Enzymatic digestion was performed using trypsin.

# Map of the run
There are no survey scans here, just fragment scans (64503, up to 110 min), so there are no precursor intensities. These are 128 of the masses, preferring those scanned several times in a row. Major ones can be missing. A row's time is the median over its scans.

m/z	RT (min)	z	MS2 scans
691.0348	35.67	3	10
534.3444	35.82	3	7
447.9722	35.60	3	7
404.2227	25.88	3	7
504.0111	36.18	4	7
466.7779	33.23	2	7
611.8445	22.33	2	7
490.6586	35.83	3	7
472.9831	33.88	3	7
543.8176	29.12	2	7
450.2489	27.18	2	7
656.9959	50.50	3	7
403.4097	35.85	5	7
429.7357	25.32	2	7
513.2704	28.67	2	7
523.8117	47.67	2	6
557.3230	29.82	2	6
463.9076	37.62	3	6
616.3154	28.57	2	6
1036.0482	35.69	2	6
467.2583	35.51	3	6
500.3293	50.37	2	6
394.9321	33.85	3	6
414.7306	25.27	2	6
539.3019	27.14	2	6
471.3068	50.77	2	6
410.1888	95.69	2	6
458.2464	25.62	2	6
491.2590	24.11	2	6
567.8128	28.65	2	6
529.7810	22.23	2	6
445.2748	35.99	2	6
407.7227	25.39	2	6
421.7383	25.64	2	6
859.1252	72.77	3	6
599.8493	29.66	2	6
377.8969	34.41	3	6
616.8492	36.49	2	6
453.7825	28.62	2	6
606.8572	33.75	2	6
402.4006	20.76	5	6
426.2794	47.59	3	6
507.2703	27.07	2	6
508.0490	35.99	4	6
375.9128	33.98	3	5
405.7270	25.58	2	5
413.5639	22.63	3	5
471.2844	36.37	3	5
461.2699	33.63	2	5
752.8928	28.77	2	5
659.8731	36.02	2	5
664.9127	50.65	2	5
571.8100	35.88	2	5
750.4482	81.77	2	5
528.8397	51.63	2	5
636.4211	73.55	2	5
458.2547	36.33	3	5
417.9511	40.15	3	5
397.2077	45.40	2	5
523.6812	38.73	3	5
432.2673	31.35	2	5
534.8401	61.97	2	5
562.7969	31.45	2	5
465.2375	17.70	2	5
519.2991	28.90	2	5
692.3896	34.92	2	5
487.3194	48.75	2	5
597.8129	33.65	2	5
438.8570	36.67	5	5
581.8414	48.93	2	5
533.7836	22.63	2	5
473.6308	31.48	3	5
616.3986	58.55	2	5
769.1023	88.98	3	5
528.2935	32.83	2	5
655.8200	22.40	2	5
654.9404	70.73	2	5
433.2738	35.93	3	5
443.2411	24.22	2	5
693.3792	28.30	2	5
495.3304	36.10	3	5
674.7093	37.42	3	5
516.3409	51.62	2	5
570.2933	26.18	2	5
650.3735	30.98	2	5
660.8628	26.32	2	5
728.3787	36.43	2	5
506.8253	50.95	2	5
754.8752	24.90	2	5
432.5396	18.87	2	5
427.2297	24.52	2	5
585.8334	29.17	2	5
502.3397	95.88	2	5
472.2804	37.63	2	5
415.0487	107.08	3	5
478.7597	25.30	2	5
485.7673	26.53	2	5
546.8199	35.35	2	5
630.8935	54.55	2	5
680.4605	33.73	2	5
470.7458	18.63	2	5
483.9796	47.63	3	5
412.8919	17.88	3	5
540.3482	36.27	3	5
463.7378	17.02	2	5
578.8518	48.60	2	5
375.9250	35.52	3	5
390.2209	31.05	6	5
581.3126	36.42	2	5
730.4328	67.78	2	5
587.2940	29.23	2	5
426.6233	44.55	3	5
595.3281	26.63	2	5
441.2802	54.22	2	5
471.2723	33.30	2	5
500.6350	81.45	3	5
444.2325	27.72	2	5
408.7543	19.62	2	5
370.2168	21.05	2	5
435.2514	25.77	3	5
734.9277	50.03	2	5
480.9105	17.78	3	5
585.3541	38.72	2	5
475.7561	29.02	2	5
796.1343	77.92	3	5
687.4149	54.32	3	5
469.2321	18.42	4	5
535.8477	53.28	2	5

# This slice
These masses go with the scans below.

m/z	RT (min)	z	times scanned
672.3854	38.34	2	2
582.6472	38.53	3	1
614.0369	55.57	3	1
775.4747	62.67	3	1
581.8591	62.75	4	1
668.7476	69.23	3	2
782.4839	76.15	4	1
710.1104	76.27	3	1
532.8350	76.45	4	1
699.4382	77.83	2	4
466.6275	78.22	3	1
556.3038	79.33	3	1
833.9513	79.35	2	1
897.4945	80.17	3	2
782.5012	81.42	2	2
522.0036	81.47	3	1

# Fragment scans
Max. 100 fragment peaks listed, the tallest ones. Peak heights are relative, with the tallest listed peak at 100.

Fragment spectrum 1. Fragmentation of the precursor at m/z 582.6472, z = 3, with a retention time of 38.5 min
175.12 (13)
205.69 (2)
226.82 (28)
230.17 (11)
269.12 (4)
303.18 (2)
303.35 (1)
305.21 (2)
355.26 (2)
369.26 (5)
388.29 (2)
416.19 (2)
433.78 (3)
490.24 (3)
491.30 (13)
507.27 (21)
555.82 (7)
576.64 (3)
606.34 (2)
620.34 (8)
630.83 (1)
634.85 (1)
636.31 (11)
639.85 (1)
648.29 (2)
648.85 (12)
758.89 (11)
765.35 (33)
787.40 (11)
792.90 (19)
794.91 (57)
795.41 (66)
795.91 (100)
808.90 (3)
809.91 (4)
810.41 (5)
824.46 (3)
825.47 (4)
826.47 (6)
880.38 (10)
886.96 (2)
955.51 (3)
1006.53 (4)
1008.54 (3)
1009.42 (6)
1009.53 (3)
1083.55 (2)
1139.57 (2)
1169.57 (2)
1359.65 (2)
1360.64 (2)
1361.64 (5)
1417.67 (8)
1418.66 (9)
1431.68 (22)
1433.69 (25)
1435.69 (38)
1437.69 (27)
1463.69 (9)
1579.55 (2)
Leading candidate: [TMTpro]-K[TMTpro]EDEEGFQR (0.99)
Peak labels: y1 at 175.12; y2 at 303.18; tag ion at 305.21; b1²⁺ at 369.26; b2²⁺ at 433.78; y4-NH3 at 490.24; b3²⁺ at 491.30; y4 at 507.27; b4²⁺ at 555.82; prec-H2O³⁺ at 576.64; b5²⁺ at 620.34; y5 at 636.31; b6-H2O²⁺ at 639.85; b6²⁺ at 648.85; y6 at 765.35; y7 at 880.38; y8 at 1009.42

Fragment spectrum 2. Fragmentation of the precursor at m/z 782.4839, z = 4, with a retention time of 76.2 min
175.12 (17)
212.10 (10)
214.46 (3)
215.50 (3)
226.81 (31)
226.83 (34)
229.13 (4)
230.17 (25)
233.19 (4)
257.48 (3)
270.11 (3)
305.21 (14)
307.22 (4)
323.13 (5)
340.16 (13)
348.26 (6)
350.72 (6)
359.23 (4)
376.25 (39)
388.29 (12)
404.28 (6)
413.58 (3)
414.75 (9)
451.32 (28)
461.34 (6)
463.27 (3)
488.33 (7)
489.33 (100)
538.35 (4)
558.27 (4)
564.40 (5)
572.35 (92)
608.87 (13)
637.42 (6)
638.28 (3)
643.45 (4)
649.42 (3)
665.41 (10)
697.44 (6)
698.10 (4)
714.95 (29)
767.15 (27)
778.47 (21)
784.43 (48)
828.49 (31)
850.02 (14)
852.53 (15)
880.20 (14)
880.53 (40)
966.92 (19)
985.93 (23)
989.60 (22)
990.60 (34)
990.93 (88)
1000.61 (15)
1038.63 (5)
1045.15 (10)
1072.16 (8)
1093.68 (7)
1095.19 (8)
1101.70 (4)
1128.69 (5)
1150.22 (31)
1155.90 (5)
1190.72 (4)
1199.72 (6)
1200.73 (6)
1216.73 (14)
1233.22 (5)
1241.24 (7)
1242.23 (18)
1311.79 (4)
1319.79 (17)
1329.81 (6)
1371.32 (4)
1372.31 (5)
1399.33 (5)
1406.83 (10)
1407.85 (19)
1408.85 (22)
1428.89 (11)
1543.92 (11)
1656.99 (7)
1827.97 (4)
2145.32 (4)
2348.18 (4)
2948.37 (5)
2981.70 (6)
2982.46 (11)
Leading candidate: [TMTpro]-ALPNQPIK[TMTpro]LDVIK[TMTpro]PDGQVLR (0.99)
Peak labels: y1 at 175.12; internal PN at 212.10; internal PDG at 270.11; tag ion at 305.21; internal PNQ at 340.16; a1 at 348.26; b1 at 376.25; a2 at 461.34; b2 at 489.33; y5 at 572.35; y8²⁺ at 608.87; internal PIK[TMTpro] at 643.45; y9²⁺ at 665.41; y10²⁺ at 714.95; y15³⁺ at 767.15; y7 at 784.43; b5 at 828.49; b10²⁺ at 850.02; b15³⁺ at 852.53; y18³⁺ at 880.20; y18³⁺+i at 880.53; b7 at 1038.63; y13²⁺ at 1045.15; y14²⁺ at 1101.70; y15²⁺ at 1150.22; y8 at 1216.73; y18²⁺ at 1319.79; y9 at 1329.81; y10 at 1428.89; y11 at 1543.92; y12 at 1656.99

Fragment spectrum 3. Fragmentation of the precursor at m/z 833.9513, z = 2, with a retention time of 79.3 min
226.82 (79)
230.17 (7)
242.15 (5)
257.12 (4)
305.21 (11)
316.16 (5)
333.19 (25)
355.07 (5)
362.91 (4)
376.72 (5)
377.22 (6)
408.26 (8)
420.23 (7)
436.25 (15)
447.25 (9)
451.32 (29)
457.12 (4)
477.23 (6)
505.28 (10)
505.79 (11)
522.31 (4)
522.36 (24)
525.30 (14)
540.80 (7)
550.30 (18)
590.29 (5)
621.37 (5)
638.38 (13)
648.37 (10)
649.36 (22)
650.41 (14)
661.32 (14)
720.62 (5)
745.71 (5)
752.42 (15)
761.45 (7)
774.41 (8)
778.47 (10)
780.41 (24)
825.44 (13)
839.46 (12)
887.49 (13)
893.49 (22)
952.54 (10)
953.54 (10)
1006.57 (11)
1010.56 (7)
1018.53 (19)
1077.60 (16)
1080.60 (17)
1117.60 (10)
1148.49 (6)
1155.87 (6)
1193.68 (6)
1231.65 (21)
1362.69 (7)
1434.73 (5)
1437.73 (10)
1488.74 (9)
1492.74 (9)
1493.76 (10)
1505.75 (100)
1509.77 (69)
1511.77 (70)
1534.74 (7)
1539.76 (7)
Leading candidate: [TMTpro]-MNVMLLAAGEGTR (0.99)
Peak labels: tag ion at 305.21; y3-NH3 at 316.16; y3 at 333.19; a1 at 408.26; b1 at 436.25; b2 at 550.30; y6 at 590.29; a3 at 621.37; b3 at 649.36; y7 at 661.32; y8 at 774.41; b4 at 780.41; prec-NH3²⁺ at 825.44; y9 at 887.49; b5 at 893.49; b6 at 1006.57; y10 at 1018.53; b7 at 1077.60; y11 at 1117.60; y12 at 1231.65
Likely co-fragmented peptide: [TMTpro]-GYINSLGALTGGQALQQAK[TMTpro], 3+, precursor 833.48. Ions: y1 at 451.32; y2 at 522.36; b2 at 525.30; b3 at 638.38; y3 at 650.41; b4 at 752.42; y4 at 778.47; b5 at 839.46; b6 at 952.54; b8 at 1080.60; b9 at 1193.68

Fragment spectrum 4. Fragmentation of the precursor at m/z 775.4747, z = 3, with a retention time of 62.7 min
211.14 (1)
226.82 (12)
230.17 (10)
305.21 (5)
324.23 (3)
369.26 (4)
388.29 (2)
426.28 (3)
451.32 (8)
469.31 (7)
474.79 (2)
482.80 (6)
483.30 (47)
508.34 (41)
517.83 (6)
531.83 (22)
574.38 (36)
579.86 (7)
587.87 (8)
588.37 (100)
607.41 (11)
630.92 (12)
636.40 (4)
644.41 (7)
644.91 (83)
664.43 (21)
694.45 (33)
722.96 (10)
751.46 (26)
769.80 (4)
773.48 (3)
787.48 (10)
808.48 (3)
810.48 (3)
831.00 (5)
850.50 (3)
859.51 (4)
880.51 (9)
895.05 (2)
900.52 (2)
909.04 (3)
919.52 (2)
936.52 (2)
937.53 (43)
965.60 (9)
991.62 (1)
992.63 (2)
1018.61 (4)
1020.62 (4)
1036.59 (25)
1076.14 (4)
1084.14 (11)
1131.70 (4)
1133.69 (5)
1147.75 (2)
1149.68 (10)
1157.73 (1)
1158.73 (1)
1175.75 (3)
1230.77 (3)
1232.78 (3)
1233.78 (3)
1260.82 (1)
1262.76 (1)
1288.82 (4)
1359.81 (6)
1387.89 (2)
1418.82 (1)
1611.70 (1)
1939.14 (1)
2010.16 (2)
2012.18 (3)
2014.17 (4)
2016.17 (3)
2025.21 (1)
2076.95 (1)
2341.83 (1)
Leading candidate: [TMTpro]-K[TMTpro]NNPLLVGESGVGK[TMTpro] (0.99)
Peak labels: internal PL at 211.14; tag ion at 305.21; internal PLL at 324.23; b1²⁺ at 369.26; b2²⁺ at 426.28; y1 at 451.32; b3-NH3²⁺ at 474.79; b3²⁺ at 483.30; y2 at 508.34; b4²⁺ at 531.83; b5-NH3²⁺ at 579.86; b5²⁺ at 588.37; y3 at 607.41; b6-NH3²⁺ at 636.40; b6²⁺ at 644.91; y4 at 664.43; b7²⁺ at 694.45; b8²⁺ at 722.96; y5 at 751.46; prec-NH3³⁺ at 769.80; b9²⁺ at 787.48; b10²⁺ at 831.00; b11-H2O²⁺ at 850.50; b11²⁺ at 859.51; y6 at 880.51; b12-NH3²⁺ at 900.52; b12²⁺ at 909.04; y7-H2O at 919.52; y7 at 937.53; b3 at 965.60; y8 at 1036.59; a5 at 1147.75; y9 at 1149.68; b5-H2O at 1157.73; b5-H2O+i at 1158.73; b5 at 1175.75; a6 at 1260.82; y10 at 1262.76; b6 at 1288.82; y11 at 1359.81; b7 at 1387.89

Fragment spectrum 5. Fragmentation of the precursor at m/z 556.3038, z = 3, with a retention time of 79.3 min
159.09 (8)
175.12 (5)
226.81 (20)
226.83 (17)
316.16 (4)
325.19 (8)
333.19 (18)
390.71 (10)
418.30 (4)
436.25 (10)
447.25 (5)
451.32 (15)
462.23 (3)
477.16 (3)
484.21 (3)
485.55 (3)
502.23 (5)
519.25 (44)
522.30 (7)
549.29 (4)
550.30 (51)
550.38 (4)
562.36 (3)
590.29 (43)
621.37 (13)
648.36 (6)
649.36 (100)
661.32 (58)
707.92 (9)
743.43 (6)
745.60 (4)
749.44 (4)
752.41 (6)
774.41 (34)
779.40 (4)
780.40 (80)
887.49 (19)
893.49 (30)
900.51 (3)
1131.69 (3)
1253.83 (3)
Same neutral mass as scan 3, in a different charge state and at about the same time. Shared peaks include that scan's b3, b4, b5, y3, y6, y7, y8 and y9.
Leading candidate: [TMTpro]-MNVMLLAAGEGTR (0.99)
Peak labels: y1 at 175.12; y3-NH3 at 316.16; y3 at 333.19; b1 at 436.25; y4 at 462.23; y5-NH3 at 502.23; y5 at 519.25; a2 at 522.30; b2 at 550.30; y6 at 590.29; a3 at 621.37; b3 at 649.36; y7 at 661.32; a4 at 752.41; y8 at 774.41; b4 at 780.40; y9 at 887.49; b5 at 893.49

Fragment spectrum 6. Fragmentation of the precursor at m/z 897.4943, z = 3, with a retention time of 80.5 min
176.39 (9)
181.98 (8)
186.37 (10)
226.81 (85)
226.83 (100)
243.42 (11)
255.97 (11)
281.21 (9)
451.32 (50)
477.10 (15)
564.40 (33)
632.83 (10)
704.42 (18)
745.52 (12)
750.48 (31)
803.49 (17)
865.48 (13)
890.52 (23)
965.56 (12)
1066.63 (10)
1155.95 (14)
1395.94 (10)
Leading candidate: [TMTpro]-TALNVSGSM[Oxidation]TAGTLTSQWLK[TMTpro] (0.90)
Peak labels: y1 at 451.32; y2 at 564.40; b4 at 704.42; y3 at 750.48; b5 at 803.49; b6 at 890.52; y5 at 965.56; y6 at 1066.63

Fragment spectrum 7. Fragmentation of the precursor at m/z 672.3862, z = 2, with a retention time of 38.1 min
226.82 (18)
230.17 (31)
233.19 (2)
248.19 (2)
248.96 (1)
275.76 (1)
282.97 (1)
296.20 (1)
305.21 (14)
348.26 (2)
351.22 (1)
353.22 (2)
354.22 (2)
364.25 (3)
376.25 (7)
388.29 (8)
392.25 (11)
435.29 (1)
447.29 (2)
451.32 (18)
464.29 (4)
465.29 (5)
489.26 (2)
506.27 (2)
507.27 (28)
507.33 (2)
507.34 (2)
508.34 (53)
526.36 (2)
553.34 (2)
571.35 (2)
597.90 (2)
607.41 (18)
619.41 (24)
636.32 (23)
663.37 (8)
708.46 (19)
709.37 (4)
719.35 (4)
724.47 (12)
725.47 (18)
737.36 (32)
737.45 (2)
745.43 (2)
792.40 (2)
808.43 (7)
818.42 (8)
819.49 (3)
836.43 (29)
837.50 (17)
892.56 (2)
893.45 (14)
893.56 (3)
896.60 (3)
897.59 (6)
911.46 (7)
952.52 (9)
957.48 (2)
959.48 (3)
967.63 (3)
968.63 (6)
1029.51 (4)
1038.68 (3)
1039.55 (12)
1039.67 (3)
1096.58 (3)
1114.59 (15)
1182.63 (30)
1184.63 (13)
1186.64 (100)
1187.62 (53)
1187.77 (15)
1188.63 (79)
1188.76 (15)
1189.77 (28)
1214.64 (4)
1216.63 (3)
Leading candidate: [TMTpro]-SDETVGK[TMTpro] (0.99)
Peak labels: tag ion at 305.21; a1 at 364.25; b1 at 392.25; y1 at 451.32; b2-H2O at 489.26; b2 at 507.27; y2 at 508.34; y3 at 607.41; b3 at 636.32; prec-H2O²⁺ at 663.37; y4 at 708.46; a4 at 709.37; b4-H2O at 719.35; b4 at 737.36; a5 at 808.43; b5-H2O at 818.42; y5-H2O at 819.49; b5 at 836.43; y5 at 837.50; b6 at 893.45; y6 at 952.52

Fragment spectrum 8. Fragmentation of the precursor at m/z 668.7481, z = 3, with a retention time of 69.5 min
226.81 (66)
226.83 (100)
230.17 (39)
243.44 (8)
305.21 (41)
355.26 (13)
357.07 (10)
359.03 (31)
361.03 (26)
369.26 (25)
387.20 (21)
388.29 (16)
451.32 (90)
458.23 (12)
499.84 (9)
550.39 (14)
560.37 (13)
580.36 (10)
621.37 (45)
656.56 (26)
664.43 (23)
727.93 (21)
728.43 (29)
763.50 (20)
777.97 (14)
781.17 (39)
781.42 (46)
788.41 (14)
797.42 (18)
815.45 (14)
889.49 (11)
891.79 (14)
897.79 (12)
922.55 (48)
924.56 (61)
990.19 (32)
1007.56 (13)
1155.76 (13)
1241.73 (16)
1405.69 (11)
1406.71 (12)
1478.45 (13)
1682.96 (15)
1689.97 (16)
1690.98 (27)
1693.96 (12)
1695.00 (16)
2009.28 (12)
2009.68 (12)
Leading candidate: [TMTpro]-K[TMTpro]LFEDVNVK[TMTpro] (0.99)
Peak labels: tag ion at 305.21; b1²⁺ at 369.26; y1 at 451.32; y2 at 550.39; b5²⁺ at 621.37; y3 at 664.43; b7²⁺ at 727.93; b7²⁺+i at 728.43; y4 at 763.50; y6 at 1007.56; b5 at 1241.73

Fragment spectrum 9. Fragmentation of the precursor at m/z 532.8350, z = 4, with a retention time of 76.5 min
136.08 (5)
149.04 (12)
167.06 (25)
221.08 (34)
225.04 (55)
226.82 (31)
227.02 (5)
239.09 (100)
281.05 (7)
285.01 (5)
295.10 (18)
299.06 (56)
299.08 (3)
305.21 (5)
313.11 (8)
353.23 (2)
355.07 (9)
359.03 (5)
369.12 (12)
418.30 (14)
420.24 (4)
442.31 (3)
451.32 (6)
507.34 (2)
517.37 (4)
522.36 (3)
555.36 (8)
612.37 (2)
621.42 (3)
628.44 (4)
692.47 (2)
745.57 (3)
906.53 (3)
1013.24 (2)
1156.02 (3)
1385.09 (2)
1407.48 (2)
Leading candidate: [TMTpro]-LPLYDLPEK[TMTpro]K[TMTpro] (0.90)
Peak labels: immonium Y at 136.08; tag ion at 305.21; b1 at 418.30; y2²⁺ at 442.31; y1 at 451.32; y4²⁺ at 555.36; b3 at 628.44; b5 at 906.53

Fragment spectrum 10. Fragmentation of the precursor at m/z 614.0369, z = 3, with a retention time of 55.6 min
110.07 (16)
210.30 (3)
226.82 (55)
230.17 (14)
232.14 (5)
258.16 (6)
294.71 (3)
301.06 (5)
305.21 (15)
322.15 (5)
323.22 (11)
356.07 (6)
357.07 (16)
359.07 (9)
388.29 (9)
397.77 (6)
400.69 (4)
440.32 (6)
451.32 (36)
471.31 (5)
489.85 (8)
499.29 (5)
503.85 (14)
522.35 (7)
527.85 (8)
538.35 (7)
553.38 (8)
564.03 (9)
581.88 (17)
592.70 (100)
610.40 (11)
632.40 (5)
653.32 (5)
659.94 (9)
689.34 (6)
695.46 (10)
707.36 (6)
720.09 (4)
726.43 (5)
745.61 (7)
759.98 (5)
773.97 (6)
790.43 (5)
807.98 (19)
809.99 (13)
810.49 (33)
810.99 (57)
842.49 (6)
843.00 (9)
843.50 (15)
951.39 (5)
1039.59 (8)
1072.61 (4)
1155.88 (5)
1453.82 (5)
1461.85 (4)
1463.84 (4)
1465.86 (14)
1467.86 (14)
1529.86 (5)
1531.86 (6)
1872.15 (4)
Leading candidate: [TMTpro]-K[TMTpro]GIVVNVAEM[Oxidation]R (0.90)
Peak labels: y2-CH4SO at 258.16; tag ion at 305.21; y2 at 322.15; b2²⁺ at 397.77; b4²⁺ at 503.85; b5²⁺ at 553.38; prec-CH4SO³⁺ at 592.70; b6²⁺ at 610.40; b7²⁺ at 659.94; b8²⁺ at 695.46; b9²⁺ at 759.98; y10-CH4SO at 1039.59

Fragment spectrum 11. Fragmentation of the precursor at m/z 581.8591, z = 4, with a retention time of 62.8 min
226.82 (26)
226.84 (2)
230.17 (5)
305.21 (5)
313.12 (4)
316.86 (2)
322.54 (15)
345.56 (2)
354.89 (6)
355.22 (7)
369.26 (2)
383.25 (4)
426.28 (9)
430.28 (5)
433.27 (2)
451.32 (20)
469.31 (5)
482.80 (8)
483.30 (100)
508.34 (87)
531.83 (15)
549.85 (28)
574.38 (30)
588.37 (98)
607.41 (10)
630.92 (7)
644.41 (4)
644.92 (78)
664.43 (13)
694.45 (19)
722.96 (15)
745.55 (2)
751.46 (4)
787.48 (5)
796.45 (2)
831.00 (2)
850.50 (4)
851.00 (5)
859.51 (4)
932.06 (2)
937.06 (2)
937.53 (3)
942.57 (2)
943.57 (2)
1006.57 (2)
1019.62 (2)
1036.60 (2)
Same neutral mass as scan 4, in a different charge state and at about the same time. The peaks in common include scan 4's b11²⁺, y1, y2, y3, y4, y5, y7 and y8.
Leading candidate: [TMTpro]-K[TMTpro]NNPLLVGESGVGK[TMTpro] (0.99)
Peak labels: tag ion at 305.21; b1²⁺ at 369.26; b2²⁺ at 426.28; y1 at 451.32; b3²⁺ at 483.30; y2 at 508.34; b4²⁺ at 531.83; b5²⁺ at 588.37; y3 at 607.41; b6²⁺ at 644.92; y4 at 664.43; b7²⁺ at 694.45; b8²⁺ at 722.96; y5 at 751.46; b9²⁺ at 787.48; b10²⁺ at 831.00; b11-H2O²⁺ at 850.50; b11-H2O²⁺+i at 851.00; b11²⁺ at 859.51; y7 at 937.53; y8 at 1036.60

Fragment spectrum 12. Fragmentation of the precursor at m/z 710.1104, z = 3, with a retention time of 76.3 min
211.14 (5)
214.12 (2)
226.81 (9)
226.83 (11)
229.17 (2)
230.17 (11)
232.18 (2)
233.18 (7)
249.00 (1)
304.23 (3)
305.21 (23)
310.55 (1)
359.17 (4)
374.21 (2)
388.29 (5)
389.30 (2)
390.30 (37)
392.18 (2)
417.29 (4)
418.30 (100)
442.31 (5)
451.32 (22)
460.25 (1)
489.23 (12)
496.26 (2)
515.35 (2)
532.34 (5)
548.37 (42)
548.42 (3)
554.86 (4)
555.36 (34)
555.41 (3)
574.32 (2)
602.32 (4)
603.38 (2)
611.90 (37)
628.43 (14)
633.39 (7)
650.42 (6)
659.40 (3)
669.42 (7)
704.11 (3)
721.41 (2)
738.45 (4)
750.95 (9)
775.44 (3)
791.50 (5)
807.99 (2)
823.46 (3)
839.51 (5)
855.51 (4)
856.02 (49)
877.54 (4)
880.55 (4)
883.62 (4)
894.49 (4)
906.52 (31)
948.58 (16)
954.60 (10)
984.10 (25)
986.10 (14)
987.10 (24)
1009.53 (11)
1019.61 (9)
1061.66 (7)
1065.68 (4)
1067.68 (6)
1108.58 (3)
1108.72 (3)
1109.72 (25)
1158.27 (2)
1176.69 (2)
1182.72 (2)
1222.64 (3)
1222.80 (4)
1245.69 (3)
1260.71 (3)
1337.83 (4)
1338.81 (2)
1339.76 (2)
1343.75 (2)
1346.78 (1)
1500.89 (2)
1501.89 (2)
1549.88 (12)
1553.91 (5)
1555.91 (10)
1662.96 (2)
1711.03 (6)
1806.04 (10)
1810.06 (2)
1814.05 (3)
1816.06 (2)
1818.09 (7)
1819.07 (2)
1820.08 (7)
The same neutral mass as scan 9, at another charge and at about the same time. The peaks in common include that scan's b1, b3, b5, y1, y2²⁺ and y4²⁺.
Leading candidate: [TMTpro]-LPLYDLPEK[TMTpro]K[TMTpro] (0.99)
Peak labels: internal PL at 211.14; tag ion at 305.21; internal PLY at 374.21; a1 at 390.30; internal LYD at 392.18; b1 at 418.30; y2²⁺ at 442.31; y1 at 451.32; internal PLYD at 489.23; b2 at 515.35; y4²⁺ at 555.36; internal PLYDL at 602.32; y5²⁺ at 611.90; b3 at 628.43; internal PEK[TMTpro] at 659.40; y6²⁺ at 669.42; prec-H2O³⁺ at 704.11; y7²⁺ at 750.95; b4 at 791.50; b9²⁺ at 839.51; y9²⁺ at 856.02; y2 at 883.62; b5 at 906.52; b6 at 1019.61; y4 at 1109.72; y5 at 1222.80; y6 at 1337.83; y7 at 1500.89; y7+i at 1501.89; y9 at 1711.03

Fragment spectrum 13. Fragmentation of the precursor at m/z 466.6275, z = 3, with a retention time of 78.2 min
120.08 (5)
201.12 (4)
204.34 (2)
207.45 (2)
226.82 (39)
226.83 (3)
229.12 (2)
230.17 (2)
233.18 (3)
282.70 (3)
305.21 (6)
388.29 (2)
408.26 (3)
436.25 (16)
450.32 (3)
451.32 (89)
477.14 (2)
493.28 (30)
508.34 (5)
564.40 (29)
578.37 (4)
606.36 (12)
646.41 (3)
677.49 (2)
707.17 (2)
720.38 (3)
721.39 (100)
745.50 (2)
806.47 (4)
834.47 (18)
Leading candidate: [TMTpro]-MGIDLIK[TMTpro] (0.98)
Peak labels: internal ID-CO at 201.12; internal ID at 229.12; y2²⁺ at 282.70; tag ion at 305.21; a1 at 408.26; b1 at 436.25; y1 at 451.32; b2 at 493.28; y2 at 564.40; a3 at 578.37; b3 at 606.36; y3 at 677.49; b4 at 721.39; a5 at 806.47; b5 at 834.47

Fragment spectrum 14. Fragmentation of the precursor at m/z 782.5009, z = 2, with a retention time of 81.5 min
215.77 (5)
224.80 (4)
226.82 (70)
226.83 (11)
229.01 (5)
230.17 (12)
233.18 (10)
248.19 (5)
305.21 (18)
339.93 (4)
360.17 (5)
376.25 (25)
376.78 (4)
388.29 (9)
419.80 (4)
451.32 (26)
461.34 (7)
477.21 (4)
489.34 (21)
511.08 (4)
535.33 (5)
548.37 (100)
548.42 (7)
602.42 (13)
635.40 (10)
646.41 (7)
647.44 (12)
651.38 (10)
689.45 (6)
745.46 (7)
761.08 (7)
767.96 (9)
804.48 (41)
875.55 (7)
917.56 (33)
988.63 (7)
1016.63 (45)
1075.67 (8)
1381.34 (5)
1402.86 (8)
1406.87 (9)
Leading candidate: [TMTpro]-AILSDIVPK[TMTpro] (0.99)
Peak labels: tag ion at 305.21; b1 at 376.25; y1 at 451.32; a2 at 461.34; b2 at 489.34; y2 at 548.37; b3 at 602.42; y3 at 647.44; b4 at 689.45; b5 at 804.48; y5 at 875.55; b6 at 917.56; a7 at 988.63; b7 at 1016.63; y7 at 1075.67

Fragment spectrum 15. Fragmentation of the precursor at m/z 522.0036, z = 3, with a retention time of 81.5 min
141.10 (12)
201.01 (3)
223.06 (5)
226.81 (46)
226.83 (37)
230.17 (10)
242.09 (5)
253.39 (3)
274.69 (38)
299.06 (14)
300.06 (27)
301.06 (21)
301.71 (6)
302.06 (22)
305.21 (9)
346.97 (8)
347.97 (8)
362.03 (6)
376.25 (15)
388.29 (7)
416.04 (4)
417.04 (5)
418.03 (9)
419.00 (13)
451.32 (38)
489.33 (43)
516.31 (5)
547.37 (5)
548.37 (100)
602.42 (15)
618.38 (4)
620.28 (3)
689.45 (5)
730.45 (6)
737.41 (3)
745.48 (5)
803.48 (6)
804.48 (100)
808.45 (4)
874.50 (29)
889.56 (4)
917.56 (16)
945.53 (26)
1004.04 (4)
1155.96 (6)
Same neutral mass as scan 14, in a different charge state and at about the same time. Recurring here: scan 14's b1, b2, b3, b4, b5, b6, y1 and y2.
Leading candidate: [TMTpro]-AILSDIVPK[TMTpro] (0.99)
Peak labels: y2²⁺ at 274.69; tag ion at 305.21; b1 at 376.25; y1 at 451.32; b2 at 489.33; y2 at 548.37; b3 at 602.42; b4 at 689.45; b5 at 804.48; a6 at 889.56; b6 at 917.56

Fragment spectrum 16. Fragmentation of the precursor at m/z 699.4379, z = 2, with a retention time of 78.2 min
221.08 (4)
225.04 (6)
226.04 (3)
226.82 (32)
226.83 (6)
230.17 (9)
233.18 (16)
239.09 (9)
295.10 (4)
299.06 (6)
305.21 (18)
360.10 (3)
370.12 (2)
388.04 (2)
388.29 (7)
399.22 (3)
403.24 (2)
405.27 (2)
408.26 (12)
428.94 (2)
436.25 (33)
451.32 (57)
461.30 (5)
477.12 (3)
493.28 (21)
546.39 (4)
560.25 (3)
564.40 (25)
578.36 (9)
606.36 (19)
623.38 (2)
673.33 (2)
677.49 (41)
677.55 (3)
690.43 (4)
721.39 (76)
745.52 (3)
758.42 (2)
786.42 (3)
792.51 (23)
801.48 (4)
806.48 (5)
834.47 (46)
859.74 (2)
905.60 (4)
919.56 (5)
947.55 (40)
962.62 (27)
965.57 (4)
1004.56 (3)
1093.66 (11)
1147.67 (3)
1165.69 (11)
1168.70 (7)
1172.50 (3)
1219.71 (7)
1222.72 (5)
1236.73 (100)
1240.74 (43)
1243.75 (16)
Same neutral mass as scan 13, at another charge and at about the same time. The peaks in common include scan 13's b1, b2, b3, b4, b5, y1, y2 and y3.
Leading candidate: [TMTpro]-MGIDLIK[TMTpro] (0.99)
Peak labels: tag ion at 305.21; internal GIDL at 399.22; a1 at 408.26; b1 at 436.25; y1 at 451.32; b2 at 493.28; y2-H2O at 546.39; y2 at 564.40; a3 at 578.36; b3 at 606.36; y3 at 677.49; prec-H2O²⁺ at 690.43; b4 at 721.39; y4 at 792.51; a5 at 806.48; b5 at 834.47; y5 at 905.60; a6 at 919.56; b6 at 947.55; y6 at 962.62

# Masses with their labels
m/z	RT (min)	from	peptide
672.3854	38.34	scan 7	[TMTpro]-SDETVGK[TMTpro]
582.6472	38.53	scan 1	[TMTpro]-K[TMTpro]EDEEGFQR
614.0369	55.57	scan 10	[TMTpro]-K[TMTpro]GIVVNVAEM[Oxidation]R
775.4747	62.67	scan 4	[TMTpro]-K[TMTpro]NNPLLVGESGVGK[TMTpro]
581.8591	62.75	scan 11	[TMTpro]-K[TMTpro]NNPLLVGESGVGK[TMTpro]
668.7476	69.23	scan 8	[TMTpro]-K[TMTpro]LFEDVNVK[TMTpro]
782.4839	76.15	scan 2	[TMTpro]-ALPNQPIK[TMTpro]LDVIK[TMTpro]PDGQVLR
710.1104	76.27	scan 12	[TMTpro]-LPLYDLPEK[TMTpro]K[TMTpro]
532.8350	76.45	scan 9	[TMTpro]-LPLYDLPEK[TMTpro]K[TMTpro]
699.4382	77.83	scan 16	[TMTpro]-MGIDLIK[TMTpro]
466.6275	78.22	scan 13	[TMTpro]-MGIDLIK[TMTpro]
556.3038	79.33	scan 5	[TMTpro]-MNVMLLAAGEGTR
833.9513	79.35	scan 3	[TMTpro]-MNVMLLAAGEGTR
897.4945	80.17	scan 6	[TMTpro]-TALNVSGSM[Oxidation]TAGTLTSQWLK[TMTpro]
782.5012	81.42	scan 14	[TMTpro]-AILSDIVPK[TMTpro]
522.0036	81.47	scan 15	[TMTpro]-AILSDIVPK[TMTpro]